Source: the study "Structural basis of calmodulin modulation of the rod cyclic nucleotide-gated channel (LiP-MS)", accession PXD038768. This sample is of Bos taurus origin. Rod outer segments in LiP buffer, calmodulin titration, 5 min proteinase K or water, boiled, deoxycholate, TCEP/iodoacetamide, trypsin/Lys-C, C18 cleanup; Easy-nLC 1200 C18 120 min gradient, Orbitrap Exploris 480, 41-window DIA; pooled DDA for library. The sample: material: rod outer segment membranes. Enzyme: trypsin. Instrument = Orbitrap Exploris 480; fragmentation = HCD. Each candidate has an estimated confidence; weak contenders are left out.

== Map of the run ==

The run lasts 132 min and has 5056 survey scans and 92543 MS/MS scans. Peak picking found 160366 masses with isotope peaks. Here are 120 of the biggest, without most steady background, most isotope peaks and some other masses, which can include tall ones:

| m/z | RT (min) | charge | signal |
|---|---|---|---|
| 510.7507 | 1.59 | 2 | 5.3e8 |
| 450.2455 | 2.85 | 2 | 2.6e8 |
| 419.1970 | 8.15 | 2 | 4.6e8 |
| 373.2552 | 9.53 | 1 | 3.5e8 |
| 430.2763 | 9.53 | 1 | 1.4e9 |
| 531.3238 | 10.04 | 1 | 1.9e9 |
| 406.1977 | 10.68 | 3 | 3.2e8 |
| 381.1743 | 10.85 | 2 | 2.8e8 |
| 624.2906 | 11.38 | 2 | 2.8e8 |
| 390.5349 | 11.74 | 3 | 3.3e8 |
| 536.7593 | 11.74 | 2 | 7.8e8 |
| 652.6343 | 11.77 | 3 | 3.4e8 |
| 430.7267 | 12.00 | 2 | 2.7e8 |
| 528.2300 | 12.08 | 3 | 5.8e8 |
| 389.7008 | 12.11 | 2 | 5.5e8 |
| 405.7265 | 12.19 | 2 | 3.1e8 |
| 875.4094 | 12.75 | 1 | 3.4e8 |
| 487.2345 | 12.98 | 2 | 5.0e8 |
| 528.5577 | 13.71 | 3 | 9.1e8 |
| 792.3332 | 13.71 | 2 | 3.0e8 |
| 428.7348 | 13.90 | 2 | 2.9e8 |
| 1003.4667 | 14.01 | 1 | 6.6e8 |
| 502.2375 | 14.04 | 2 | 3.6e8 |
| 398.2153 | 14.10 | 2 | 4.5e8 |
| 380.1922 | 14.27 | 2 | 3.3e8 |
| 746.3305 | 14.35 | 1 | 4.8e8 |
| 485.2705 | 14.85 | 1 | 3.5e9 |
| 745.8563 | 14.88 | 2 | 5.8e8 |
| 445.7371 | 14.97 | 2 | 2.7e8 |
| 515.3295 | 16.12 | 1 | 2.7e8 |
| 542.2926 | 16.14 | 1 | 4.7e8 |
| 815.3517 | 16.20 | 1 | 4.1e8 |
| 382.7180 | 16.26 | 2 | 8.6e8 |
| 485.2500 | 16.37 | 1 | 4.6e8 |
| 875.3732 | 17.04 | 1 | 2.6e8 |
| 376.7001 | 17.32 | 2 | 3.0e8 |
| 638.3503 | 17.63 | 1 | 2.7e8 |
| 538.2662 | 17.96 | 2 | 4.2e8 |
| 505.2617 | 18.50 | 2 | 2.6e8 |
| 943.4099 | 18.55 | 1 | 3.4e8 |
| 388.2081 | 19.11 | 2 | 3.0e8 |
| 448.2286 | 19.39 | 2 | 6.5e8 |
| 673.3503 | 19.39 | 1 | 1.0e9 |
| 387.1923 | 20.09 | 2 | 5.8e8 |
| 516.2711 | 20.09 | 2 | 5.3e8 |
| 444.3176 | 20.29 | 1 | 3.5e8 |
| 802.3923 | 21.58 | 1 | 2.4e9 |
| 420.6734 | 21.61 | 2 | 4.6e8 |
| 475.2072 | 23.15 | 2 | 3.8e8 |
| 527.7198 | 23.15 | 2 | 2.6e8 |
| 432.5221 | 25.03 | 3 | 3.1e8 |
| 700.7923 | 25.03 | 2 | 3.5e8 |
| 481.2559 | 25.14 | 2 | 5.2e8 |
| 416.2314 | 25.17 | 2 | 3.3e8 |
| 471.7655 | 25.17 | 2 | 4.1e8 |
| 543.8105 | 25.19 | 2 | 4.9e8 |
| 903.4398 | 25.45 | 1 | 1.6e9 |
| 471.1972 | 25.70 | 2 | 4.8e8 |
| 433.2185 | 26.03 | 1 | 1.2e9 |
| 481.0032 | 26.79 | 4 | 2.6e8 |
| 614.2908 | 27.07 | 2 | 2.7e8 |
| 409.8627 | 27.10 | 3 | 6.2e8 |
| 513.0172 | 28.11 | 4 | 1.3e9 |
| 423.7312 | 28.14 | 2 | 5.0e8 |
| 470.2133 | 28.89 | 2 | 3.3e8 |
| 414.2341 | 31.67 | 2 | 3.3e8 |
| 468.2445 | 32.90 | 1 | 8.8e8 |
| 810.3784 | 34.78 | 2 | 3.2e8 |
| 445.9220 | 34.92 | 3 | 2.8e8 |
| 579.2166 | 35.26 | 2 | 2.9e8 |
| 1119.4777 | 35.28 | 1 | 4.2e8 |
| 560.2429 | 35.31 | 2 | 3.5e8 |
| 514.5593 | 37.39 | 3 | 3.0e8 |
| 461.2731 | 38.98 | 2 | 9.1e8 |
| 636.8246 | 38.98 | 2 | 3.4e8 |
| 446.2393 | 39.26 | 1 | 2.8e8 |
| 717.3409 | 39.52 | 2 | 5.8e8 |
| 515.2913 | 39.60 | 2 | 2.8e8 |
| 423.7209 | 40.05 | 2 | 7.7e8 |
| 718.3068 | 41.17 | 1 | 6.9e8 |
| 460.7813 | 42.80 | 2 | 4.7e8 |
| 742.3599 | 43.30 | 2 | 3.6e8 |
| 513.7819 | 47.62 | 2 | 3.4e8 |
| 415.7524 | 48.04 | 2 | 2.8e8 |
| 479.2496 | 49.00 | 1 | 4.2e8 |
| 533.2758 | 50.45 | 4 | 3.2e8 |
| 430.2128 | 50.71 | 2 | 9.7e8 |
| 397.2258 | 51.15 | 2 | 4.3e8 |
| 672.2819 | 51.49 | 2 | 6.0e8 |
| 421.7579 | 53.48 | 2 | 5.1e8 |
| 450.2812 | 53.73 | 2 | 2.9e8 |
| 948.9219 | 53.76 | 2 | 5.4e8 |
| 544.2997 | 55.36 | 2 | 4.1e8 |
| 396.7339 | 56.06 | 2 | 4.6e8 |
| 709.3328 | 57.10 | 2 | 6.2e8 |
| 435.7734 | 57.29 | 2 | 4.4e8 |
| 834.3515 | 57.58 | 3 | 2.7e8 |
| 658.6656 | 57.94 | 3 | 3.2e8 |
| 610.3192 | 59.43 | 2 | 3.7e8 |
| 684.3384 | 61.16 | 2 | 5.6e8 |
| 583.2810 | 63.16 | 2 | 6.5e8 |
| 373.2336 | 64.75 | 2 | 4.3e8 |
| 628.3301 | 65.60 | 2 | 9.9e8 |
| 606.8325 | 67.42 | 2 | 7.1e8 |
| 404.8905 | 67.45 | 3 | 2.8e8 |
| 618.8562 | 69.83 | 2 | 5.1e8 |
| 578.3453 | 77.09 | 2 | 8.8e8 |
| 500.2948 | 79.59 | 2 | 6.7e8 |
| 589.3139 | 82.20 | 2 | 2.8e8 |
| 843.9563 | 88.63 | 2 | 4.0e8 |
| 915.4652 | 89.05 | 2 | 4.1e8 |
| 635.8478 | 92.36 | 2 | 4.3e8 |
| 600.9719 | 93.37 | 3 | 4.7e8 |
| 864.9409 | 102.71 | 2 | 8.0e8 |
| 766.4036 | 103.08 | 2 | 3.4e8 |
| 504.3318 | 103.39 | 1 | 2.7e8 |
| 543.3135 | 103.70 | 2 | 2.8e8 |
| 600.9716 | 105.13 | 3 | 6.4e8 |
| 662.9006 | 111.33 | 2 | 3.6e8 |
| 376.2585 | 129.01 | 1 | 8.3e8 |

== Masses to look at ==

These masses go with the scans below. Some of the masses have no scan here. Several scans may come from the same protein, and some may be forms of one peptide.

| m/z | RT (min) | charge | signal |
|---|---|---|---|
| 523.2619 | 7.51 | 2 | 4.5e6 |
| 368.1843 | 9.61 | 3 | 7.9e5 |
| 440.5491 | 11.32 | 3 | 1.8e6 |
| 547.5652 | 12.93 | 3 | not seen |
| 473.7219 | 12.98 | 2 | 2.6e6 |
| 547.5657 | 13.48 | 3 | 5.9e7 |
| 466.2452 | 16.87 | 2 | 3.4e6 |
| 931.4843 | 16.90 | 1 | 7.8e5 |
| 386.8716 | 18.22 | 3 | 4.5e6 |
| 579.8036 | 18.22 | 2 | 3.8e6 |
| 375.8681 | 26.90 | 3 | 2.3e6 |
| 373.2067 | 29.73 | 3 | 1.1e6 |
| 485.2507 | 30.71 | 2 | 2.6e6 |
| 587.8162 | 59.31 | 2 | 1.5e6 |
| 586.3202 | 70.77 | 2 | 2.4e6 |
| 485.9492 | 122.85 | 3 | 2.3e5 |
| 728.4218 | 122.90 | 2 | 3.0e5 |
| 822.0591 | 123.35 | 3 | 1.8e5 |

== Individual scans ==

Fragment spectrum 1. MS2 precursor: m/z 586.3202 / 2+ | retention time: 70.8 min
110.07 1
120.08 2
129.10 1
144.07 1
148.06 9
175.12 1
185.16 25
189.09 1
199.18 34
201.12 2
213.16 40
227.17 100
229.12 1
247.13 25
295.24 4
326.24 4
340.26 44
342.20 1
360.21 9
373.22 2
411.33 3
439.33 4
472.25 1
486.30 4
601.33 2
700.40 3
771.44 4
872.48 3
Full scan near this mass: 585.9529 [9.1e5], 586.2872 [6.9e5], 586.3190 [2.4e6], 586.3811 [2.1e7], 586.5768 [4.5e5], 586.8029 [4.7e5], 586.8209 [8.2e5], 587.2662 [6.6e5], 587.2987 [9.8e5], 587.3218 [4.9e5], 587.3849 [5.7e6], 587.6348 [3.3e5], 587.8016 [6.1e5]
Call: ADLTAVDIPTR (prob. 0.90)
Annotated peaks:
175.12 y1
373.22 y3
486.30 y4
601.33 y5
700.40 y6
771.44 y7
872.48 y8

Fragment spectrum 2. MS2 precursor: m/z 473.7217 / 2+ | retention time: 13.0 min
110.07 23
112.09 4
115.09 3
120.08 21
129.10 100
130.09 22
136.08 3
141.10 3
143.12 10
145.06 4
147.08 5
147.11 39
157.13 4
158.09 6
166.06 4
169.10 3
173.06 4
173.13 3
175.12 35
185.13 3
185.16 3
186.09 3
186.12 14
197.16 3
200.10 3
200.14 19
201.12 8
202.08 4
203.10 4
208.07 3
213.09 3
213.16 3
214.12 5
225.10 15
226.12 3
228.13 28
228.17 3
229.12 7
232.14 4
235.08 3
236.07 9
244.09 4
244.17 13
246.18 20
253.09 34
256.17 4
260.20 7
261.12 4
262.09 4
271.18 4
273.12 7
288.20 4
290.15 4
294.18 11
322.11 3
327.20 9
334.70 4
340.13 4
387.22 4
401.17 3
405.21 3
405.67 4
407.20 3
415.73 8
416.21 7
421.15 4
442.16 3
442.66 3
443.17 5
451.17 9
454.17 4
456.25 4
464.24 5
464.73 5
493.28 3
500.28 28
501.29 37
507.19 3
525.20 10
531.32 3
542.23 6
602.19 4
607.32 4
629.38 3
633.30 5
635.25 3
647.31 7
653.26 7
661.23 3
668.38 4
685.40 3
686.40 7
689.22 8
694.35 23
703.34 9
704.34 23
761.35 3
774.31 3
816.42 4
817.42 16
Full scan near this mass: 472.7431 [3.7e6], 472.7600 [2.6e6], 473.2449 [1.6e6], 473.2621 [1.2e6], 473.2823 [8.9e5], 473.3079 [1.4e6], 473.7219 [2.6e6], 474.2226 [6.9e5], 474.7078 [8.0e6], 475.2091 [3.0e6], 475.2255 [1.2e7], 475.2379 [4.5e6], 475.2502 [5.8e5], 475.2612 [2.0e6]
Call: DHSNAQFK (prob. 0.99)
Annotated peaks:
147.11 y1
294.18 y2
493.28 y4
607.32 y5
694.35 y6
416.21 y7^2+
253.09 b2
340.13 b3
454.17 b4
525.20 b5
653.26 b6
129.10 y1-H2O
130.09 y1-NH3
405.21 y3-NH3
407.20 y7-H2O^2+
235.08 b2-H2O
322.11 b3-H2O
507.19 b5-H2O
635.25 b6-H2O
225.10 a2
273.12 SNA internal
401.17 SNAQ internal
110.07 H immonium
120.08 F immonium

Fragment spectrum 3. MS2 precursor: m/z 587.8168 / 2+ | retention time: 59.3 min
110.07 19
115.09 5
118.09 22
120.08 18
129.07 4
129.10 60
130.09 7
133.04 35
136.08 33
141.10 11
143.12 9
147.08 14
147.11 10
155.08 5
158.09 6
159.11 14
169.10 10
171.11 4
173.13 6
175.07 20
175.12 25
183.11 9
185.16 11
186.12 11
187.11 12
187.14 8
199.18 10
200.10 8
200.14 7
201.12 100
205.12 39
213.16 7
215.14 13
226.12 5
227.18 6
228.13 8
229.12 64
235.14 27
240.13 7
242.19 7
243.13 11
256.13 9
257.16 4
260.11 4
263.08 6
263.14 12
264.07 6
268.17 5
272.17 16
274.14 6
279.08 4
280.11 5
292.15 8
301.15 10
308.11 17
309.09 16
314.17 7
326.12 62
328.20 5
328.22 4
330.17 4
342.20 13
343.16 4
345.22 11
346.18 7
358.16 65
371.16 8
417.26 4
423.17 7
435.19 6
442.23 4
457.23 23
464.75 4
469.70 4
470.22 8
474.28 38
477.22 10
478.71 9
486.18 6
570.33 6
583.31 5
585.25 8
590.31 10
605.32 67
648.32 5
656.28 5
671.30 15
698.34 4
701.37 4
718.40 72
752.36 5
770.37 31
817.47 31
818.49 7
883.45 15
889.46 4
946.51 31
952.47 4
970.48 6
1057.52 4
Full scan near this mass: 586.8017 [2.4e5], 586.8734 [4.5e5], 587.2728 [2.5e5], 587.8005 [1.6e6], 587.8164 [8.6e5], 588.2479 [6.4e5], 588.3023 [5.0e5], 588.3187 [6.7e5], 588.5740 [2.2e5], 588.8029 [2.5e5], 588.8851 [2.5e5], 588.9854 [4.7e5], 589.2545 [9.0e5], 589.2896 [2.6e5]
Call: DIEVIMGGGRK (prob. 0.99)
Annotated peaks:
147.11 y1
417.26 y4
474.28 y5
605.32 y6
718.40 y7
817.47 y8
946.51 y9
229.12 b2
358.16 b3
457.23 b4
129.10 y1-H2O
130.09 y1-NH3
701.37 y7-NH3
464.75 y9-H2O^2+
201.12 a2
330.17 a3
342.20 IEV internal

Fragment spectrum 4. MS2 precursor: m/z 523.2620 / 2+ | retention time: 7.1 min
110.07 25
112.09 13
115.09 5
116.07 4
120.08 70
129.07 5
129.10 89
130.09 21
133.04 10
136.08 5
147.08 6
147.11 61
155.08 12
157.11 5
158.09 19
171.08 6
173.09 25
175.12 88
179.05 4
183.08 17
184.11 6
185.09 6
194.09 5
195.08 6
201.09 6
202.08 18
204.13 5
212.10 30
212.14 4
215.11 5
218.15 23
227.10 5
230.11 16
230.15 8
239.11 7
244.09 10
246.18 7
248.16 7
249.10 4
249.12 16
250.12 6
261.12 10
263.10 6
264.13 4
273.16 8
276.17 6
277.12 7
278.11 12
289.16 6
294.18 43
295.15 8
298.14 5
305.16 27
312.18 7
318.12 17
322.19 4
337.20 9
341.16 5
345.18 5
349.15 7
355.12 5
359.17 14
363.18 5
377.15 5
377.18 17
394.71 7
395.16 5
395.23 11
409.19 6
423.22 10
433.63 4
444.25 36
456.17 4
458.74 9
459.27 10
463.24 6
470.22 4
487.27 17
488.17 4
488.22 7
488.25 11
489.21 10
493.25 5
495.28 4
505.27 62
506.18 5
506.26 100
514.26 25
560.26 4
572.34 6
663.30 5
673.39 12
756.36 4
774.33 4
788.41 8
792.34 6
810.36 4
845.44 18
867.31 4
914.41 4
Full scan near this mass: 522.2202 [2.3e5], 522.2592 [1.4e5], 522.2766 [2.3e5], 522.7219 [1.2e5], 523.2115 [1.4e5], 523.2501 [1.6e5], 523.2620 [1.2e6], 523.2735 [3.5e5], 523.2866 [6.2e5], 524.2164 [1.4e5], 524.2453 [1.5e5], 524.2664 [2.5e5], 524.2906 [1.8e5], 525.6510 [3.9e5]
Call: EAGDTKPEAK (prob. 0.99)
Annotated peaks:
147.11 y1
218.15 y2
444.25 y4
572.34 y5
673.39 y6
337.20 y6^2+
788.41 y7
394.71 y7^2+
845.44 y8
423.22 y8^2+
458.74 y9^2+
201.09 b2
129.10 y1-H2O
130.09 y1-NH3
183.08 b2-H2O
355.12 b4-H2O
456.17 b5-H2O
341.16 b7-H2O^2+
810.36 b8-H2O
173.09 a2
230.11 a3
514.26 precursor-H2O^2+
244.09 AGD internal
298.14 PEA internal
345.18 DTK internal

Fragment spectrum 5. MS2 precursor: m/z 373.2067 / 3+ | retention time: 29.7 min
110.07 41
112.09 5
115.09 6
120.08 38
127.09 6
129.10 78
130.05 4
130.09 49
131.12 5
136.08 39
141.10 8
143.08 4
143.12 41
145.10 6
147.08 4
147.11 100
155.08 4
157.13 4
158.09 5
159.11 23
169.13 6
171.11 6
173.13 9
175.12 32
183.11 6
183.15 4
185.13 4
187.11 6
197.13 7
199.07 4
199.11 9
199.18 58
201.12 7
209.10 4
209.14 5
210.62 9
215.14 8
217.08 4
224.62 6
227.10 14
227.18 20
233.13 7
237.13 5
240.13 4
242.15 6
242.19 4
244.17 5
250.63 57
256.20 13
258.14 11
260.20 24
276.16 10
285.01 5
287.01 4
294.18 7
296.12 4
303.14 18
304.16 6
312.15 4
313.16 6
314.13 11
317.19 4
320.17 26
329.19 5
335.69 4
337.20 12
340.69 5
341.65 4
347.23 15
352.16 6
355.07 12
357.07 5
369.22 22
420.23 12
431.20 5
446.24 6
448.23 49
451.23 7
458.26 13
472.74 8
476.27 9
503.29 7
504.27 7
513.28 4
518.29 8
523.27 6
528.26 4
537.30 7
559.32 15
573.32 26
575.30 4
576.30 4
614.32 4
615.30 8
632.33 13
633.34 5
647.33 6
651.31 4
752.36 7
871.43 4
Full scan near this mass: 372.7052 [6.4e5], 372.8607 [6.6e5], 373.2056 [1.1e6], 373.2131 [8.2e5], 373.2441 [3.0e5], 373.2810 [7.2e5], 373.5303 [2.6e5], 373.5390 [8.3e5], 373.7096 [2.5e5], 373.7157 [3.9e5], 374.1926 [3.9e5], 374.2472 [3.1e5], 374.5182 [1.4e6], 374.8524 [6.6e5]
Call: YRQPPESLK (prob. 0.99)
Annotated peaks:
147.11 y1
260.20 y2
347.23 y3
476.27 y4
573.32 y5
335.69 y6^2+
320.17 b2
448.23 b3
224.62 b3^2+
129.10 y1-H2O
130.09 y1-NH3
242.19 y2-H2O
458.26 y4-H2O
303.14 b2-NH3
431.20 b3-NH3
528.26 b4-NH3
420.23 a3
296.12 PES-H2O internal
314.13 PES internal
112.09 R-NH3 immonium
136.08 Y immonium

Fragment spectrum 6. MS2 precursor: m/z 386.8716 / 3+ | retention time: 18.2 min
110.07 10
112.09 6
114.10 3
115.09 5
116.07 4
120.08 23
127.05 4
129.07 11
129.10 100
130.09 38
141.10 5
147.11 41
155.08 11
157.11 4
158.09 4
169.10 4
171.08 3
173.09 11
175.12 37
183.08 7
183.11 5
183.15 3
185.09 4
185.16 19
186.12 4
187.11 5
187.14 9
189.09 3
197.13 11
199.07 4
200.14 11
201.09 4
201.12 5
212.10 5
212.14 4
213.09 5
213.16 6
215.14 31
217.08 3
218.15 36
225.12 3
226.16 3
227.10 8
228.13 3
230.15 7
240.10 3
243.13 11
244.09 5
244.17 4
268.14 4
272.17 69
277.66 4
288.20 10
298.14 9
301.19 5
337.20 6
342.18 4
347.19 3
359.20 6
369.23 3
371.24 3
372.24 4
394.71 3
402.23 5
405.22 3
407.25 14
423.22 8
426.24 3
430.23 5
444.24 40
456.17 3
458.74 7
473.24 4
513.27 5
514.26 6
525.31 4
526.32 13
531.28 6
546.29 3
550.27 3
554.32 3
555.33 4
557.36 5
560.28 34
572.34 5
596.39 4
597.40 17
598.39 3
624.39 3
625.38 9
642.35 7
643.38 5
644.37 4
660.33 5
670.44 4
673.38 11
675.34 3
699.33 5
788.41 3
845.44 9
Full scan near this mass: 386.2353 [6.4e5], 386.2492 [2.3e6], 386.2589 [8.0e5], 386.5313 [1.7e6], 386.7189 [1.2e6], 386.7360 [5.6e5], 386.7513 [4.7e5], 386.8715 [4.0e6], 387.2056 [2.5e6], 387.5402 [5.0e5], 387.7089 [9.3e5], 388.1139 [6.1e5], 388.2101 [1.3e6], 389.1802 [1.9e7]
Relative to scan 4, this peptide measures about 113.08 Da heavier. The peaks in common include scan 4's y4, y5, y6^2+, y7, y7^2+, y8, y8^2+ and y9^2+.
Call: LEAGDTKPEAK (prob. 0.99)
Annotated peaks:
147.11 y1
218.15 y2
347.19 y3
444.24 y4
572.34 y5
337.20 y6^2+
788.41 y7
394.71 y7^2+
845.44 y8
423.22 y8^2+
458.74 y9^2+
243.13 b2
129.10 y1-H2O
130.09 y1-NH3
200.14 y2-H2O
201.12 y2-NH3
426.24 y4-H2O
554.32 y5-H2O
514.26 y10-H2O^2+
225.12 b2-H2O
215.14 a2
244.09 AGD internal
298.14 PEA internal

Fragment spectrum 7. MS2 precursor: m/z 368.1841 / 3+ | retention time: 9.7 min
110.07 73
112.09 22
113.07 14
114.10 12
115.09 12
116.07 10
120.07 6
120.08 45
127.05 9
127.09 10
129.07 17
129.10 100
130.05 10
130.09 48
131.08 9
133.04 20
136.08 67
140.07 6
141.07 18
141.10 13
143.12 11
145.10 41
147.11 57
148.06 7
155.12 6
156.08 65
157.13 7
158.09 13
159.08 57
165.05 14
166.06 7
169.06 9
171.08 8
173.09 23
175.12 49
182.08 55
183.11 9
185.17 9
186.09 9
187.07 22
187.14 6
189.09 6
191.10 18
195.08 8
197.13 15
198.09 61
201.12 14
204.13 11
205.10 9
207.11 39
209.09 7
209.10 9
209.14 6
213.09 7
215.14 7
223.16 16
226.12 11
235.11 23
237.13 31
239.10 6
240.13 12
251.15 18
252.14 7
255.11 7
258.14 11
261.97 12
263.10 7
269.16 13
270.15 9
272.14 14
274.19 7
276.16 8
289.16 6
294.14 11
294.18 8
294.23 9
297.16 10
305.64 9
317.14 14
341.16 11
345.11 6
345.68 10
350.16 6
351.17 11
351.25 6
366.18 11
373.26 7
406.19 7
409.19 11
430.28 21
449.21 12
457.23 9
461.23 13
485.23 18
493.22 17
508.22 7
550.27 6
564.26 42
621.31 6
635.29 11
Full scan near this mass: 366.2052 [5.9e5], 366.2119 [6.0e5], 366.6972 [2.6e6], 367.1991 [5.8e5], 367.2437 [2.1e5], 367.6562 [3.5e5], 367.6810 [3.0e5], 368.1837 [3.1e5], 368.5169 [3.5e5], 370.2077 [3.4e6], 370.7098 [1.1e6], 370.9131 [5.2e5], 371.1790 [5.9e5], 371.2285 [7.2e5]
Compared with scan 2, this peptide measures about 156.10 Da heavier. Shared peaks include scan 2's y1 and y2. Shifted by that mass: scan 2's b2 to 409.19 (b3 here).
Call: RDHSNAQFK (prob. 0.65) / another sequence or form (prob. 0.35)
Annotated peaks:
147.11 y1
294.18 y2
272.14 b2
409.19 b3
205.10 b3^2+
305.64 b5^2+
341.16 b6^2+
129.10 y1-H2O
130.09 y1-NH3
255.11 b2-NH3
110.07 H immonium
112.09 R-NH3 immonium
120.08 F immonium

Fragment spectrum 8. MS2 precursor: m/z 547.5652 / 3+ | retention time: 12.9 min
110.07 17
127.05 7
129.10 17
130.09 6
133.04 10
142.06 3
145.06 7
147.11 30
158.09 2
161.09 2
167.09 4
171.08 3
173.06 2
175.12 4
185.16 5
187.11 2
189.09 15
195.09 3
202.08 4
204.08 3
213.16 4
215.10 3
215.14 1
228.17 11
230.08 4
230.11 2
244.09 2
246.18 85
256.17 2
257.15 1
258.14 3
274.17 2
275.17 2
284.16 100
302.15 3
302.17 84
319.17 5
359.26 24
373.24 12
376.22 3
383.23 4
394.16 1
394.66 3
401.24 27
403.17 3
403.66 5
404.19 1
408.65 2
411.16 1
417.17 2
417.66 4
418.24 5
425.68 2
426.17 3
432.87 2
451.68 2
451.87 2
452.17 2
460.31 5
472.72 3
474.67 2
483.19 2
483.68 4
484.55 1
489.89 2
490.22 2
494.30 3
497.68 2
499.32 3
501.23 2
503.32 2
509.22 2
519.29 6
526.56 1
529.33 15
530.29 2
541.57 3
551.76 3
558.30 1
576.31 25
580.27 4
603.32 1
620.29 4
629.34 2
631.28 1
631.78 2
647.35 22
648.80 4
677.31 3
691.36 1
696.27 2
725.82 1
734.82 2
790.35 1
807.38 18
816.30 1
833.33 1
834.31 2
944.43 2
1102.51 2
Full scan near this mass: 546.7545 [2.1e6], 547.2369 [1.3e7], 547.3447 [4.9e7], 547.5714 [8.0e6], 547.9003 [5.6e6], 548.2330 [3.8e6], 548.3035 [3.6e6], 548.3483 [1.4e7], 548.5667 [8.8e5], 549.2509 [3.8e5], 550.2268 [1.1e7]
Call: (+57.02)-DSLDDSGSC(+57.02)LSGSQR (prob. 0.30) / another sequence or form (prob. 0.70)
Annotated peaks:
175.12 y1
647.35 y6
807.38 y7
404.19 y7^2+
734.82 y14^2+
490.22 y14^3+
173.06 b1
834.31 b8
158.09 y1-NH3
629.34 y6-H2O
790.35 y7-NH3
725.82 y14-H2O^2+
816.30 b8-H2O
145.06 a1
541.57 precursor-H2O^3+
133.04 C(cam) immonium

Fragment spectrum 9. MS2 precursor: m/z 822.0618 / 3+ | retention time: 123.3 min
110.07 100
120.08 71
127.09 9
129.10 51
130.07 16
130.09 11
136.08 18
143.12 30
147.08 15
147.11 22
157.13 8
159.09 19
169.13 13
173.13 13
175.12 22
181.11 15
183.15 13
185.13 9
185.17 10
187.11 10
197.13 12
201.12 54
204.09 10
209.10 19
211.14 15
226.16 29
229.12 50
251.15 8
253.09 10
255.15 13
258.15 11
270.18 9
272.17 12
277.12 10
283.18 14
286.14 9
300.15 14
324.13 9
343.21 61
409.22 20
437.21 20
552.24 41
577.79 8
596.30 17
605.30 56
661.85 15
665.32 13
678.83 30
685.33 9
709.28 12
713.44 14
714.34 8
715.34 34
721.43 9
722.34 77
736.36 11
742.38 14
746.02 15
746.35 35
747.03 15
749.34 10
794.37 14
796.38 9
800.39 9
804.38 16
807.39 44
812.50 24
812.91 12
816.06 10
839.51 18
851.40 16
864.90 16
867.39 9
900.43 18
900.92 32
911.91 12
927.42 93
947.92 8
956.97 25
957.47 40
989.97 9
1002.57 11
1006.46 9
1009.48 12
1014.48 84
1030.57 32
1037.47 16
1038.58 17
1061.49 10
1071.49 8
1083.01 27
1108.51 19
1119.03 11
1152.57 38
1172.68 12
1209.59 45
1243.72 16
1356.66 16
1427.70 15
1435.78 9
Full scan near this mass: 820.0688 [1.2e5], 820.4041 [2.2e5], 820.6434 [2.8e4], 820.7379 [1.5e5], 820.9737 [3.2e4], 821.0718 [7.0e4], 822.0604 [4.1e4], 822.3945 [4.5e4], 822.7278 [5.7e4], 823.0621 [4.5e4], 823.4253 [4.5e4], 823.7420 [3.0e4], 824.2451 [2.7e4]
Call: DLAHDLADWAFGPKPDQEDAPR (prob. 0.90)
Annotated peaks:
175.12 y1
272.17 y2
343.21 y3
715.34 y6
927.42 y8
1152.57 y10
1209.59 y11
605.30 y11^2+
1356.66 y12
678.83 y12^2+
1427.70 y13
714.34 y13^2+
807.39 y14^2+
864.90 y15^2+
900.43 y16^2+
956.97 y17^2+
1014.48 y18^2+
1083.01 y19^2+
722.34 y19^3+
746.02 y20^3+
229.12 b2
300.15 b3
437.21 b4
552.24 b5
665.32 b6
736.36 b7
851.40 b8
1037.47 b9
1108.51 b10
1061.49 b19^2+
255.15 y2-NH3
201.12 a2
409.22 a4
1009.48 a9
816.06 precursor-H2O^3+
157.13 LA-CO internal
181.11 AH-CO internal
185.13 LA internal
209.10 AH internal
226.16 PK internal
253.09 HD internal
283.18 GPK internal
324.13 AHD internal
110.07 H immonium
120.08 F immonium
159.09 W immonium
746.35 y20^3+ isotope
957.47 y17^2+ isotope

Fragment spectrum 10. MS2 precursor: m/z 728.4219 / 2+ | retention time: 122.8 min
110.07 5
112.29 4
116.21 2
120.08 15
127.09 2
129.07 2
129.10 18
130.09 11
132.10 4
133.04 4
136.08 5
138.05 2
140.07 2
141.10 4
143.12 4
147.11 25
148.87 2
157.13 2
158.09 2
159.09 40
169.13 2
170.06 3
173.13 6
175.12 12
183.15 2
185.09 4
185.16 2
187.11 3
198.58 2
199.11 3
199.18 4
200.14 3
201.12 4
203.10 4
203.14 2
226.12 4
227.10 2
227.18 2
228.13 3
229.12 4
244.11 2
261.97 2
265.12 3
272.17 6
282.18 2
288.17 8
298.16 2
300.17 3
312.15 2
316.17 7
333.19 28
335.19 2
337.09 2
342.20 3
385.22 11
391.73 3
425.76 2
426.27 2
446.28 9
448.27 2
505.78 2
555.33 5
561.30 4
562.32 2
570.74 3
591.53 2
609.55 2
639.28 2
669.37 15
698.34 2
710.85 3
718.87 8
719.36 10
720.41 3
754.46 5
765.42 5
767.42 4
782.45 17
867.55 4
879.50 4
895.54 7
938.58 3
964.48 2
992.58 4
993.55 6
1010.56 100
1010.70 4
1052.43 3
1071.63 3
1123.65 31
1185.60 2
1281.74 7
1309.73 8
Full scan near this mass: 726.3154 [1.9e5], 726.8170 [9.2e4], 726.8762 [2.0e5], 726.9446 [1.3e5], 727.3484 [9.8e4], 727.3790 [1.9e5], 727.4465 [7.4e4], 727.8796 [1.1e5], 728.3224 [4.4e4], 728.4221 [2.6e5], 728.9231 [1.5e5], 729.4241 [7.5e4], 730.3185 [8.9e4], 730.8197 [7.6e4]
Call: RLDGLNLIDIWK (prob. 0.99)
Annotated peaks:
147.11 y1
333.19 y2
446.28 y3
561.30 y4
1071.63 y9
385.22 b3
555.33 b5
669.37 b6
335.19 b6^2+
782.45 b7
391.73 b7^2+
895.54 b8
448.27 b8^2+
1010.56 b9
505.78 b9^2+
1123.65 b10
562.32 b10^2+
1309.73 b11
129.10 y1-H2O
130.09 y1-NH3
316.17 y2-NH3
765.42 b7-NH3
754.46 a7
867.55 a8
1281.74 a11
199.18 LI-CO internal
200.14 LN-CO internal
201.12 LD-CO internal
227.18 LI internal
228.13 LN internal
229.12 LD internal
272.17 IW-CO internal
300.17 IW internal
342.20 LID internal
159.09 W immonium

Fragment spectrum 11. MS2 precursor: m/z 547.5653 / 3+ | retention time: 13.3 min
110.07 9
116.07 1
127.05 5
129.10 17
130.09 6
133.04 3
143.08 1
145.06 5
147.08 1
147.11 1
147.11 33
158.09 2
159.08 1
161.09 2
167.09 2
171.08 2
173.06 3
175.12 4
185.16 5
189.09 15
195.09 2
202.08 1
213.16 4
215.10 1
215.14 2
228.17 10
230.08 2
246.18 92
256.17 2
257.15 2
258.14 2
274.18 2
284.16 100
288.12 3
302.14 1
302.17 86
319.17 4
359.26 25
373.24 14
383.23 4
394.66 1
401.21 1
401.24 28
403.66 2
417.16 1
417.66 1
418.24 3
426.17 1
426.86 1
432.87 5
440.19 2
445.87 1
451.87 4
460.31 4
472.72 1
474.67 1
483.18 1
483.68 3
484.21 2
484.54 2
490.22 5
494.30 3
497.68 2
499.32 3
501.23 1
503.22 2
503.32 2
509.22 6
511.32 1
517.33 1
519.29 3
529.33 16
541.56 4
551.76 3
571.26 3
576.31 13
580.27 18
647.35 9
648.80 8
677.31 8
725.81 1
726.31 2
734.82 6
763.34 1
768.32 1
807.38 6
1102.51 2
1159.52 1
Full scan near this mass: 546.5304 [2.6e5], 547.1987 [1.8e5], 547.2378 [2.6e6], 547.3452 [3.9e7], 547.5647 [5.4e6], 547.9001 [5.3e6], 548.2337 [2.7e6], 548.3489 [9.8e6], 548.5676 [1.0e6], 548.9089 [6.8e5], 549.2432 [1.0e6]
Call: not identified

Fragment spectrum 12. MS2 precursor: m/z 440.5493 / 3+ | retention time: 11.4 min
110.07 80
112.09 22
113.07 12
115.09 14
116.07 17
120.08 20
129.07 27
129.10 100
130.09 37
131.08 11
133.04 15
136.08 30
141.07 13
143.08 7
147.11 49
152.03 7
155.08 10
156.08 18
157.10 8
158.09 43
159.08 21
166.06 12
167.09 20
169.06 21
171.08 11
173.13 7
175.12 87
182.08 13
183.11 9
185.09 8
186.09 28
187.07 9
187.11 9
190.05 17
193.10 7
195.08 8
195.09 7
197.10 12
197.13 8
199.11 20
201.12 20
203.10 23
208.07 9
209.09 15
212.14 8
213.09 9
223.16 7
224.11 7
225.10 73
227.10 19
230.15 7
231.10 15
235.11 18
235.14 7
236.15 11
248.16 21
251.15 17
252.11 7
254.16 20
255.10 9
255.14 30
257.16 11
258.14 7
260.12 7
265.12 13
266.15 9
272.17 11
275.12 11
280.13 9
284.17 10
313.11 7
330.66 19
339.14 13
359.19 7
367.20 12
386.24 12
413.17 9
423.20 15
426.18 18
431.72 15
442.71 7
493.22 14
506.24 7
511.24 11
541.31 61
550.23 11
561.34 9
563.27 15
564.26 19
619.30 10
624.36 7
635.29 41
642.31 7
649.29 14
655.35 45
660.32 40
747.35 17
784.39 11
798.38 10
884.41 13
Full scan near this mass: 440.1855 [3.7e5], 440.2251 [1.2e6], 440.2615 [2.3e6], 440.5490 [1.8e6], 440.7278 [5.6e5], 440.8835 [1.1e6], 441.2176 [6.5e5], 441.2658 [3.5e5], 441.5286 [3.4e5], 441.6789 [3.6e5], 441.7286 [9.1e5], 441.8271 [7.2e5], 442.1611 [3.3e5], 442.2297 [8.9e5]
Call: GQLHHSPGEETK (prob. 0.99)
Annotated peaks:
147.11 y1
248.16 y2
506.24 y4
563.27 y5
747.35 y7
884.41 y8
442.71 y8^2+
511.24 y9^2+
186.09 b2
660.32 b6
330.66 b6^2+
129.10 y1-H2O
130.09 y1-NH3
230.15 y2-H2O
116.07 y2-NH3^2+
359.19 y3-H2O
169.06 b2-NH3
642.31 b6-H2O
158.09 a2
413.17 PGEE internal
110.07 H immonium

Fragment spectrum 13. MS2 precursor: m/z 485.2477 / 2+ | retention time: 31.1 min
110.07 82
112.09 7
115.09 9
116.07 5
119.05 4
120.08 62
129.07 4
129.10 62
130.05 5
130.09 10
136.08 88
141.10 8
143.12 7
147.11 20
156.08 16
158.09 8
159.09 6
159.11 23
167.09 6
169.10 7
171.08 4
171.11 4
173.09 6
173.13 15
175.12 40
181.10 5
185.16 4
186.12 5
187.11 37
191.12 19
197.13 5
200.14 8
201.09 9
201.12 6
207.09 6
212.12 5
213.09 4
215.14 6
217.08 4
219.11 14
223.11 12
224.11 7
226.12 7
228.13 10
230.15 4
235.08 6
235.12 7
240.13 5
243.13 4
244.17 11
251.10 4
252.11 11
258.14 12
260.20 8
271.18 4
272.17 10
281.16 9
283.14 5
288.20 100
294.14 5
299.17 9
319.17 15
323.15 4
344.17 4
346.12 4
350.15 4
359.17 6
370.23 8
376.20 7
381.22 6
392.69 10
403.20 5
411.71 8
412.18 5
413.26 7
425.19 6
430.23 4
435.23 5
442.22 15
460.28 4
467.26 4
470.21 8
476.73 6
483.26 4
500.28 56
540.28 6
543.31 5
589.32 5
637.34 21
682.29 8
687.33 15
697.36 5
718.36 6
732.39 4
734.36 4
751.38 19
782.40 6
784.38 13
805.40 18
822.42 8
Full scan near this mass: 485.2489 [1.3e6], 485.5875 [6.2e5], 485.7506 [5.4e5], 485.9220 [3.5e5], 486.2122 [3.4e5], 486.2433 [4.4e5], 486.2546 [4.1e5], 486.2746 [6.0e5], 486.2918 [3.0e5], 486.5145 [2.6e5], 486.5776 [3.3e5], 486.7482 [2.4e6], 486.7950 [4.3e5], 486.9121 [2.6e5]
Call: FANHPDLR (prob. 0.99)
Annotated peaks:
175.12 y1
288.20 y2
500.28 y4
637.34 y5
319.17 y5^2+
751.38 y6
376.20 y6^2+
822.42 y7
411.71 y7^2+
219.11 b2
470.21 b4
682.29 b6
158.09 y1-NH3
271.18 y2-NH3
483.26 y4-NH3
734.36 y6-NH3
805.40 y7-NH3
403.20 y7-NH3^2+
191.12 a2
442.22 a4
476.73 precursor-NH3^2+
213.09 PD internal
224.11 NH-CO internal
235.12 HP internal
252.11 NH internal
323.15 ANH internal
350.15 HPD internal
110.07 H immonium
112.09 R-NH3 immonium
120.08 F immonium

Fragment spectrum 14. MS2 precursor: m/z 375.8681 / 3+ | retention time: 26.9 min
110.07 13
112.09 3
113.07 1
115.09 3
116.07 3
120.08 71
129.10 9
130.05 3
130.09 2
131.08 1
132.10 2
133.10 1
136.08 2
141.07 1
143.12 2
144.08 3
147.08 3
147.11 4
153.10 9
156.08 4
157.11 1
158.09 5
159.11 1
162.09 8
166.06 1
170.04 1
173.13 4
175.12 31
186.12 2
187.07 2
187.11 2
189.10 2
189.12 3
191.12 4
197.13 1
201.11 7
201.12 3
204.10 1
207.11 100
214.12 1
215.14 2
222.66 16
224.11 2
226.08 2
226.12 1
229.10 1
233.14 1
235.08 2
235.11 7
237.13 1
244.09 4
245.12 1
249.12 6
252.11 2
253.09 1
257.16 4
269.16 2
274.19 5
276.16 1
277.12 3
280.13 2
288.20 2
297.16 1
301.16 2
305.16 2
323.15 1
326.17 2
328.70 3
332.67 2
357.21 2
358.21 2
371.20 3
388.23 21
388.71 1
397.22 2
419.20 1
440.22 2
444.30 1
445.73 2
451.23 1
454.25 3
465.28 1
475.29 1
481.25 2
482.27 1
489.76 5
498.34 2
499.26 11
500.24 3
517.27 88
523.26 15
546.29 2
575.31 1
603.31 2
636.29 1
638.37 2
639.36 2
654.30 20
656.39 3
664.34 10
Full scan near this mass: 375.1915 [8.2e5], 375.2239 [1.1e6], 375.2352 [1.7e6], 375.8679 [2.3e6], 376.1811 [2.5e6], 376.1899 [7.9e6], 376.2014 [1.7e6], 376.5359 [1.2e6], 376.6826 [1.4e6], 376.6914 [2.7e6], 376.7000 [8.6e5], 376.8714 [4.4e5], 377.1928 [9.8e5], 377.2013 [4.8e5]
Relative to scan 13, this peptide measures about 156.10 Da heavier. Recurring here: scan 13's y1. Moved by the same mass, divided by the ion's charge: scan 13's y2 to 444.30 (y3 here), y4 to 656.39 (y5 here), y5^2+ to 397.22 (y6^2+ here), y6^2+ to 454.25 (y7^2+ here), y7^2+ to 489.76 (y8^2+ here).
Call: FANHPDLRR (prob. 0.99)
Annotated peaks:
175.12 y1
444.30 y3
222.66 y3^2+
656.39 y5
328.70 y5^2+
397.22 y6^2+
454.25 y7^2+
489.76 y8^2+
157.11 y1-H2O
158.09 y1-NH3
638.37 y5-H2O
639.36 y5-NH3
388.71 y6-NH3^2+
445.73 y7-NH3^2+
481.25 y8-NH3^2+
191.12 a2
305.16 a3
323.15 ANH internal
482.27 PDLR internal
110.07 H immonium
112.09 R-NH3 immonium
120.08 F immonium

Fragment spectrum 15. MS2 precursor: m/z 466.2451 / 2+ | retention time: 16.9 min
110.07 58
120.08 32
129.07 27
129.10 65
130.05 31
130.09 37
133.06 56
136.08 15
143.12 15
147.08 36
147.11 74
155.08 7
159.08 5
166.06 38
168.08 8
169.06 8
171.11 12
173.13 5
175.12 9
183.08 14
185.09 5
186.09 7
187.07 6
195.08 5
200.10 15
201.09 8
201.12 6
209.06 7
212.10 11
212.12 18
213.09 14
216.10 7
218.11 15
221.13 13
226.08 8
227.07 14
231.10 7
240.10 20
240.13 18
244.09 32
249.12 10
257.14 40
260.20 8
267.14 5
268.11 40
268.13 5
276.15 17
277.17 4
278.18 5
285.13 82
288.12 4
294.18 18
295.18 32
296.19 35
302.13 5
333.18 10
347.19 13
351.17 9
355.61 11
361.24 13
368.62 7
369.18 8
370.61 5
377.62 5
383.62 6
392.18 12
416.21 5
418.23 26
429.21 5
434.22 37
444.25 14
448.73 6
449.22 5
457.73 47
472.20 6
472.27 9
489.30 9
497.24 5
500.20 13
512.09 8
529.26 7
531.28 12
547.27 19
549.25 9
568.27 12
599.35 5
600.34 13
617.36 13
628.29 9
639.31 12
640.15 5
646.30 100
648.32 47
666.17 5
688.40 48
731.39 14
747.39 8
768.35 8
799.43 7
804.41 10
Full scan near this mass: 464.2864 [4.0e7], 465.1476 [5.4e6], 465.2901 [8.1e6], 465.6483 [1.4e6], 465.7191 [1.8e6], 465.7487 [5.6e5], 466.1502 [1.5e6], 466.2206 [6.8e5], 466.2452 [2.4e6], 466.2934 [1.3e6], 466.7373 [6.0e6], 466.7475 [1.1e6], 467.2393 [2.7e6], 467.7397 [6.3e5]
Call: DQAQQTLK (prob. 0.99)
Annotated peaks:
147.11 y1
260.20 y2
361.24 y3
489.30 y4
617.36 y5
688.40 y6
244.09 b2
129.10 y1-H2O
130.09 y1-NH3
472.27 y4-NH3
599.35 y5-H2O
600.34 y5-NH3
799.43 y7-NH3
226.08 b2-H2O
227.07 b2-NH3
768.35 b7-NH3
216.10 a2
457.73 precursor-NH3^2+
429.21 AQQT internal
Likely interfering peptide: QGVTEAAEK (2+), giving b2 186.09, y2 276.15, y3 347.19, y4 418.23, y5 547.27, y6 648.32, y7 747.39, y8 804.41

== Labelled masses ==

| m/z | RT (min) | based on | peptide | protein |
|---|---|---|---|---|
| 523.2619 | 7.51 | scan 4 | EAGDTKPEAK | NDUFS3 |
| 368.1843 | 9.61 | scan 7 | RDHSNAQFK (uncertain) | NDUFS3, if the peptide is right |
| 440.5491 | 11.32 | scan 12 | GQLHHSPGEETK | ALPL |
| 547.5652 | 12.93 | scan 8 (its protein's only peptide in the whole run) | (+57.02)-DSLDDSGSC(+57.02)LSGSQR (only a guess) | ADRA1B, if the peptide is right (rests on one peptide) |
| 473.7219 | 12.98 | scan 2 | DHSNAQFK | NDUFS3 |
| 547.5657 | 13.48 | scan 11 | not assigned | - |
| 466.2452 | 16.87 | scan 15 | DQAQQTLK | ALPL |
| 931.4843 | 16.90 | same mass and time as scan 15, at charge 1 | DQAQQTLK | ALPL |
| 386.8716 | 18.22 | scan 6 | LEAGDTKPEAK | NDUFS3 |
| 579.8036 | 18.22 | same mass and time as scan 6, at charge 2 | LEAGDTKPEAK | NDUFS3 |
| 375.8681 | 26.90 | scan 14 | FANHPDLRR | NDUFS3 |
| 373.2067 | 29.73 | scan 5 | YRQPPESLK | NDUFS3 |
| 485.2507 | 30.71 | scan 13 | FANHPDLR | NDUFS3 |
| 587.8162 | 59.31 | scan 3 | DIEVIMGGGRK | ALPL |
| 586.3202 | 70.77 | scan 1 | ADLTAVDIPTR | NDUFS3 |
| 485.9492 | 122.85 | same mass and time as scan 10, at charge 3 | RLDGLNLIDIWK | ALPL |
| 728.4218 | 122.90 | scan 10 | RLDGLNLIDIWK | ALPL |
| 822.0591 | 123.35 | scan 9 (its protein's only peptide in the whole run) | DLAHDLADWAFGPKPDQEDAPR | SMIM44 (rests on one peptide) |

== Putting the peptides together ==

- Scans 1, 2, 4, 5, 6, 13 and 14: 7 peptides of NADH dehydrogenase [ubiquinone] iron-sulfur protein 3, mitochondrial (NDUFS3, P23709). These scans cover residues 104-111, 114-124, 180-188 and 247-266 of its 266 residues. Scan 7 may belong here too.
- Scans 3, 10, 12 and 15: 4 peptides of Alkaline phosphatase, tissue-nonspecific isozyme (ALPL, P09487). These scans cover residues 31-38, 75-86, 214-224 and 246-257 of its 524 residues.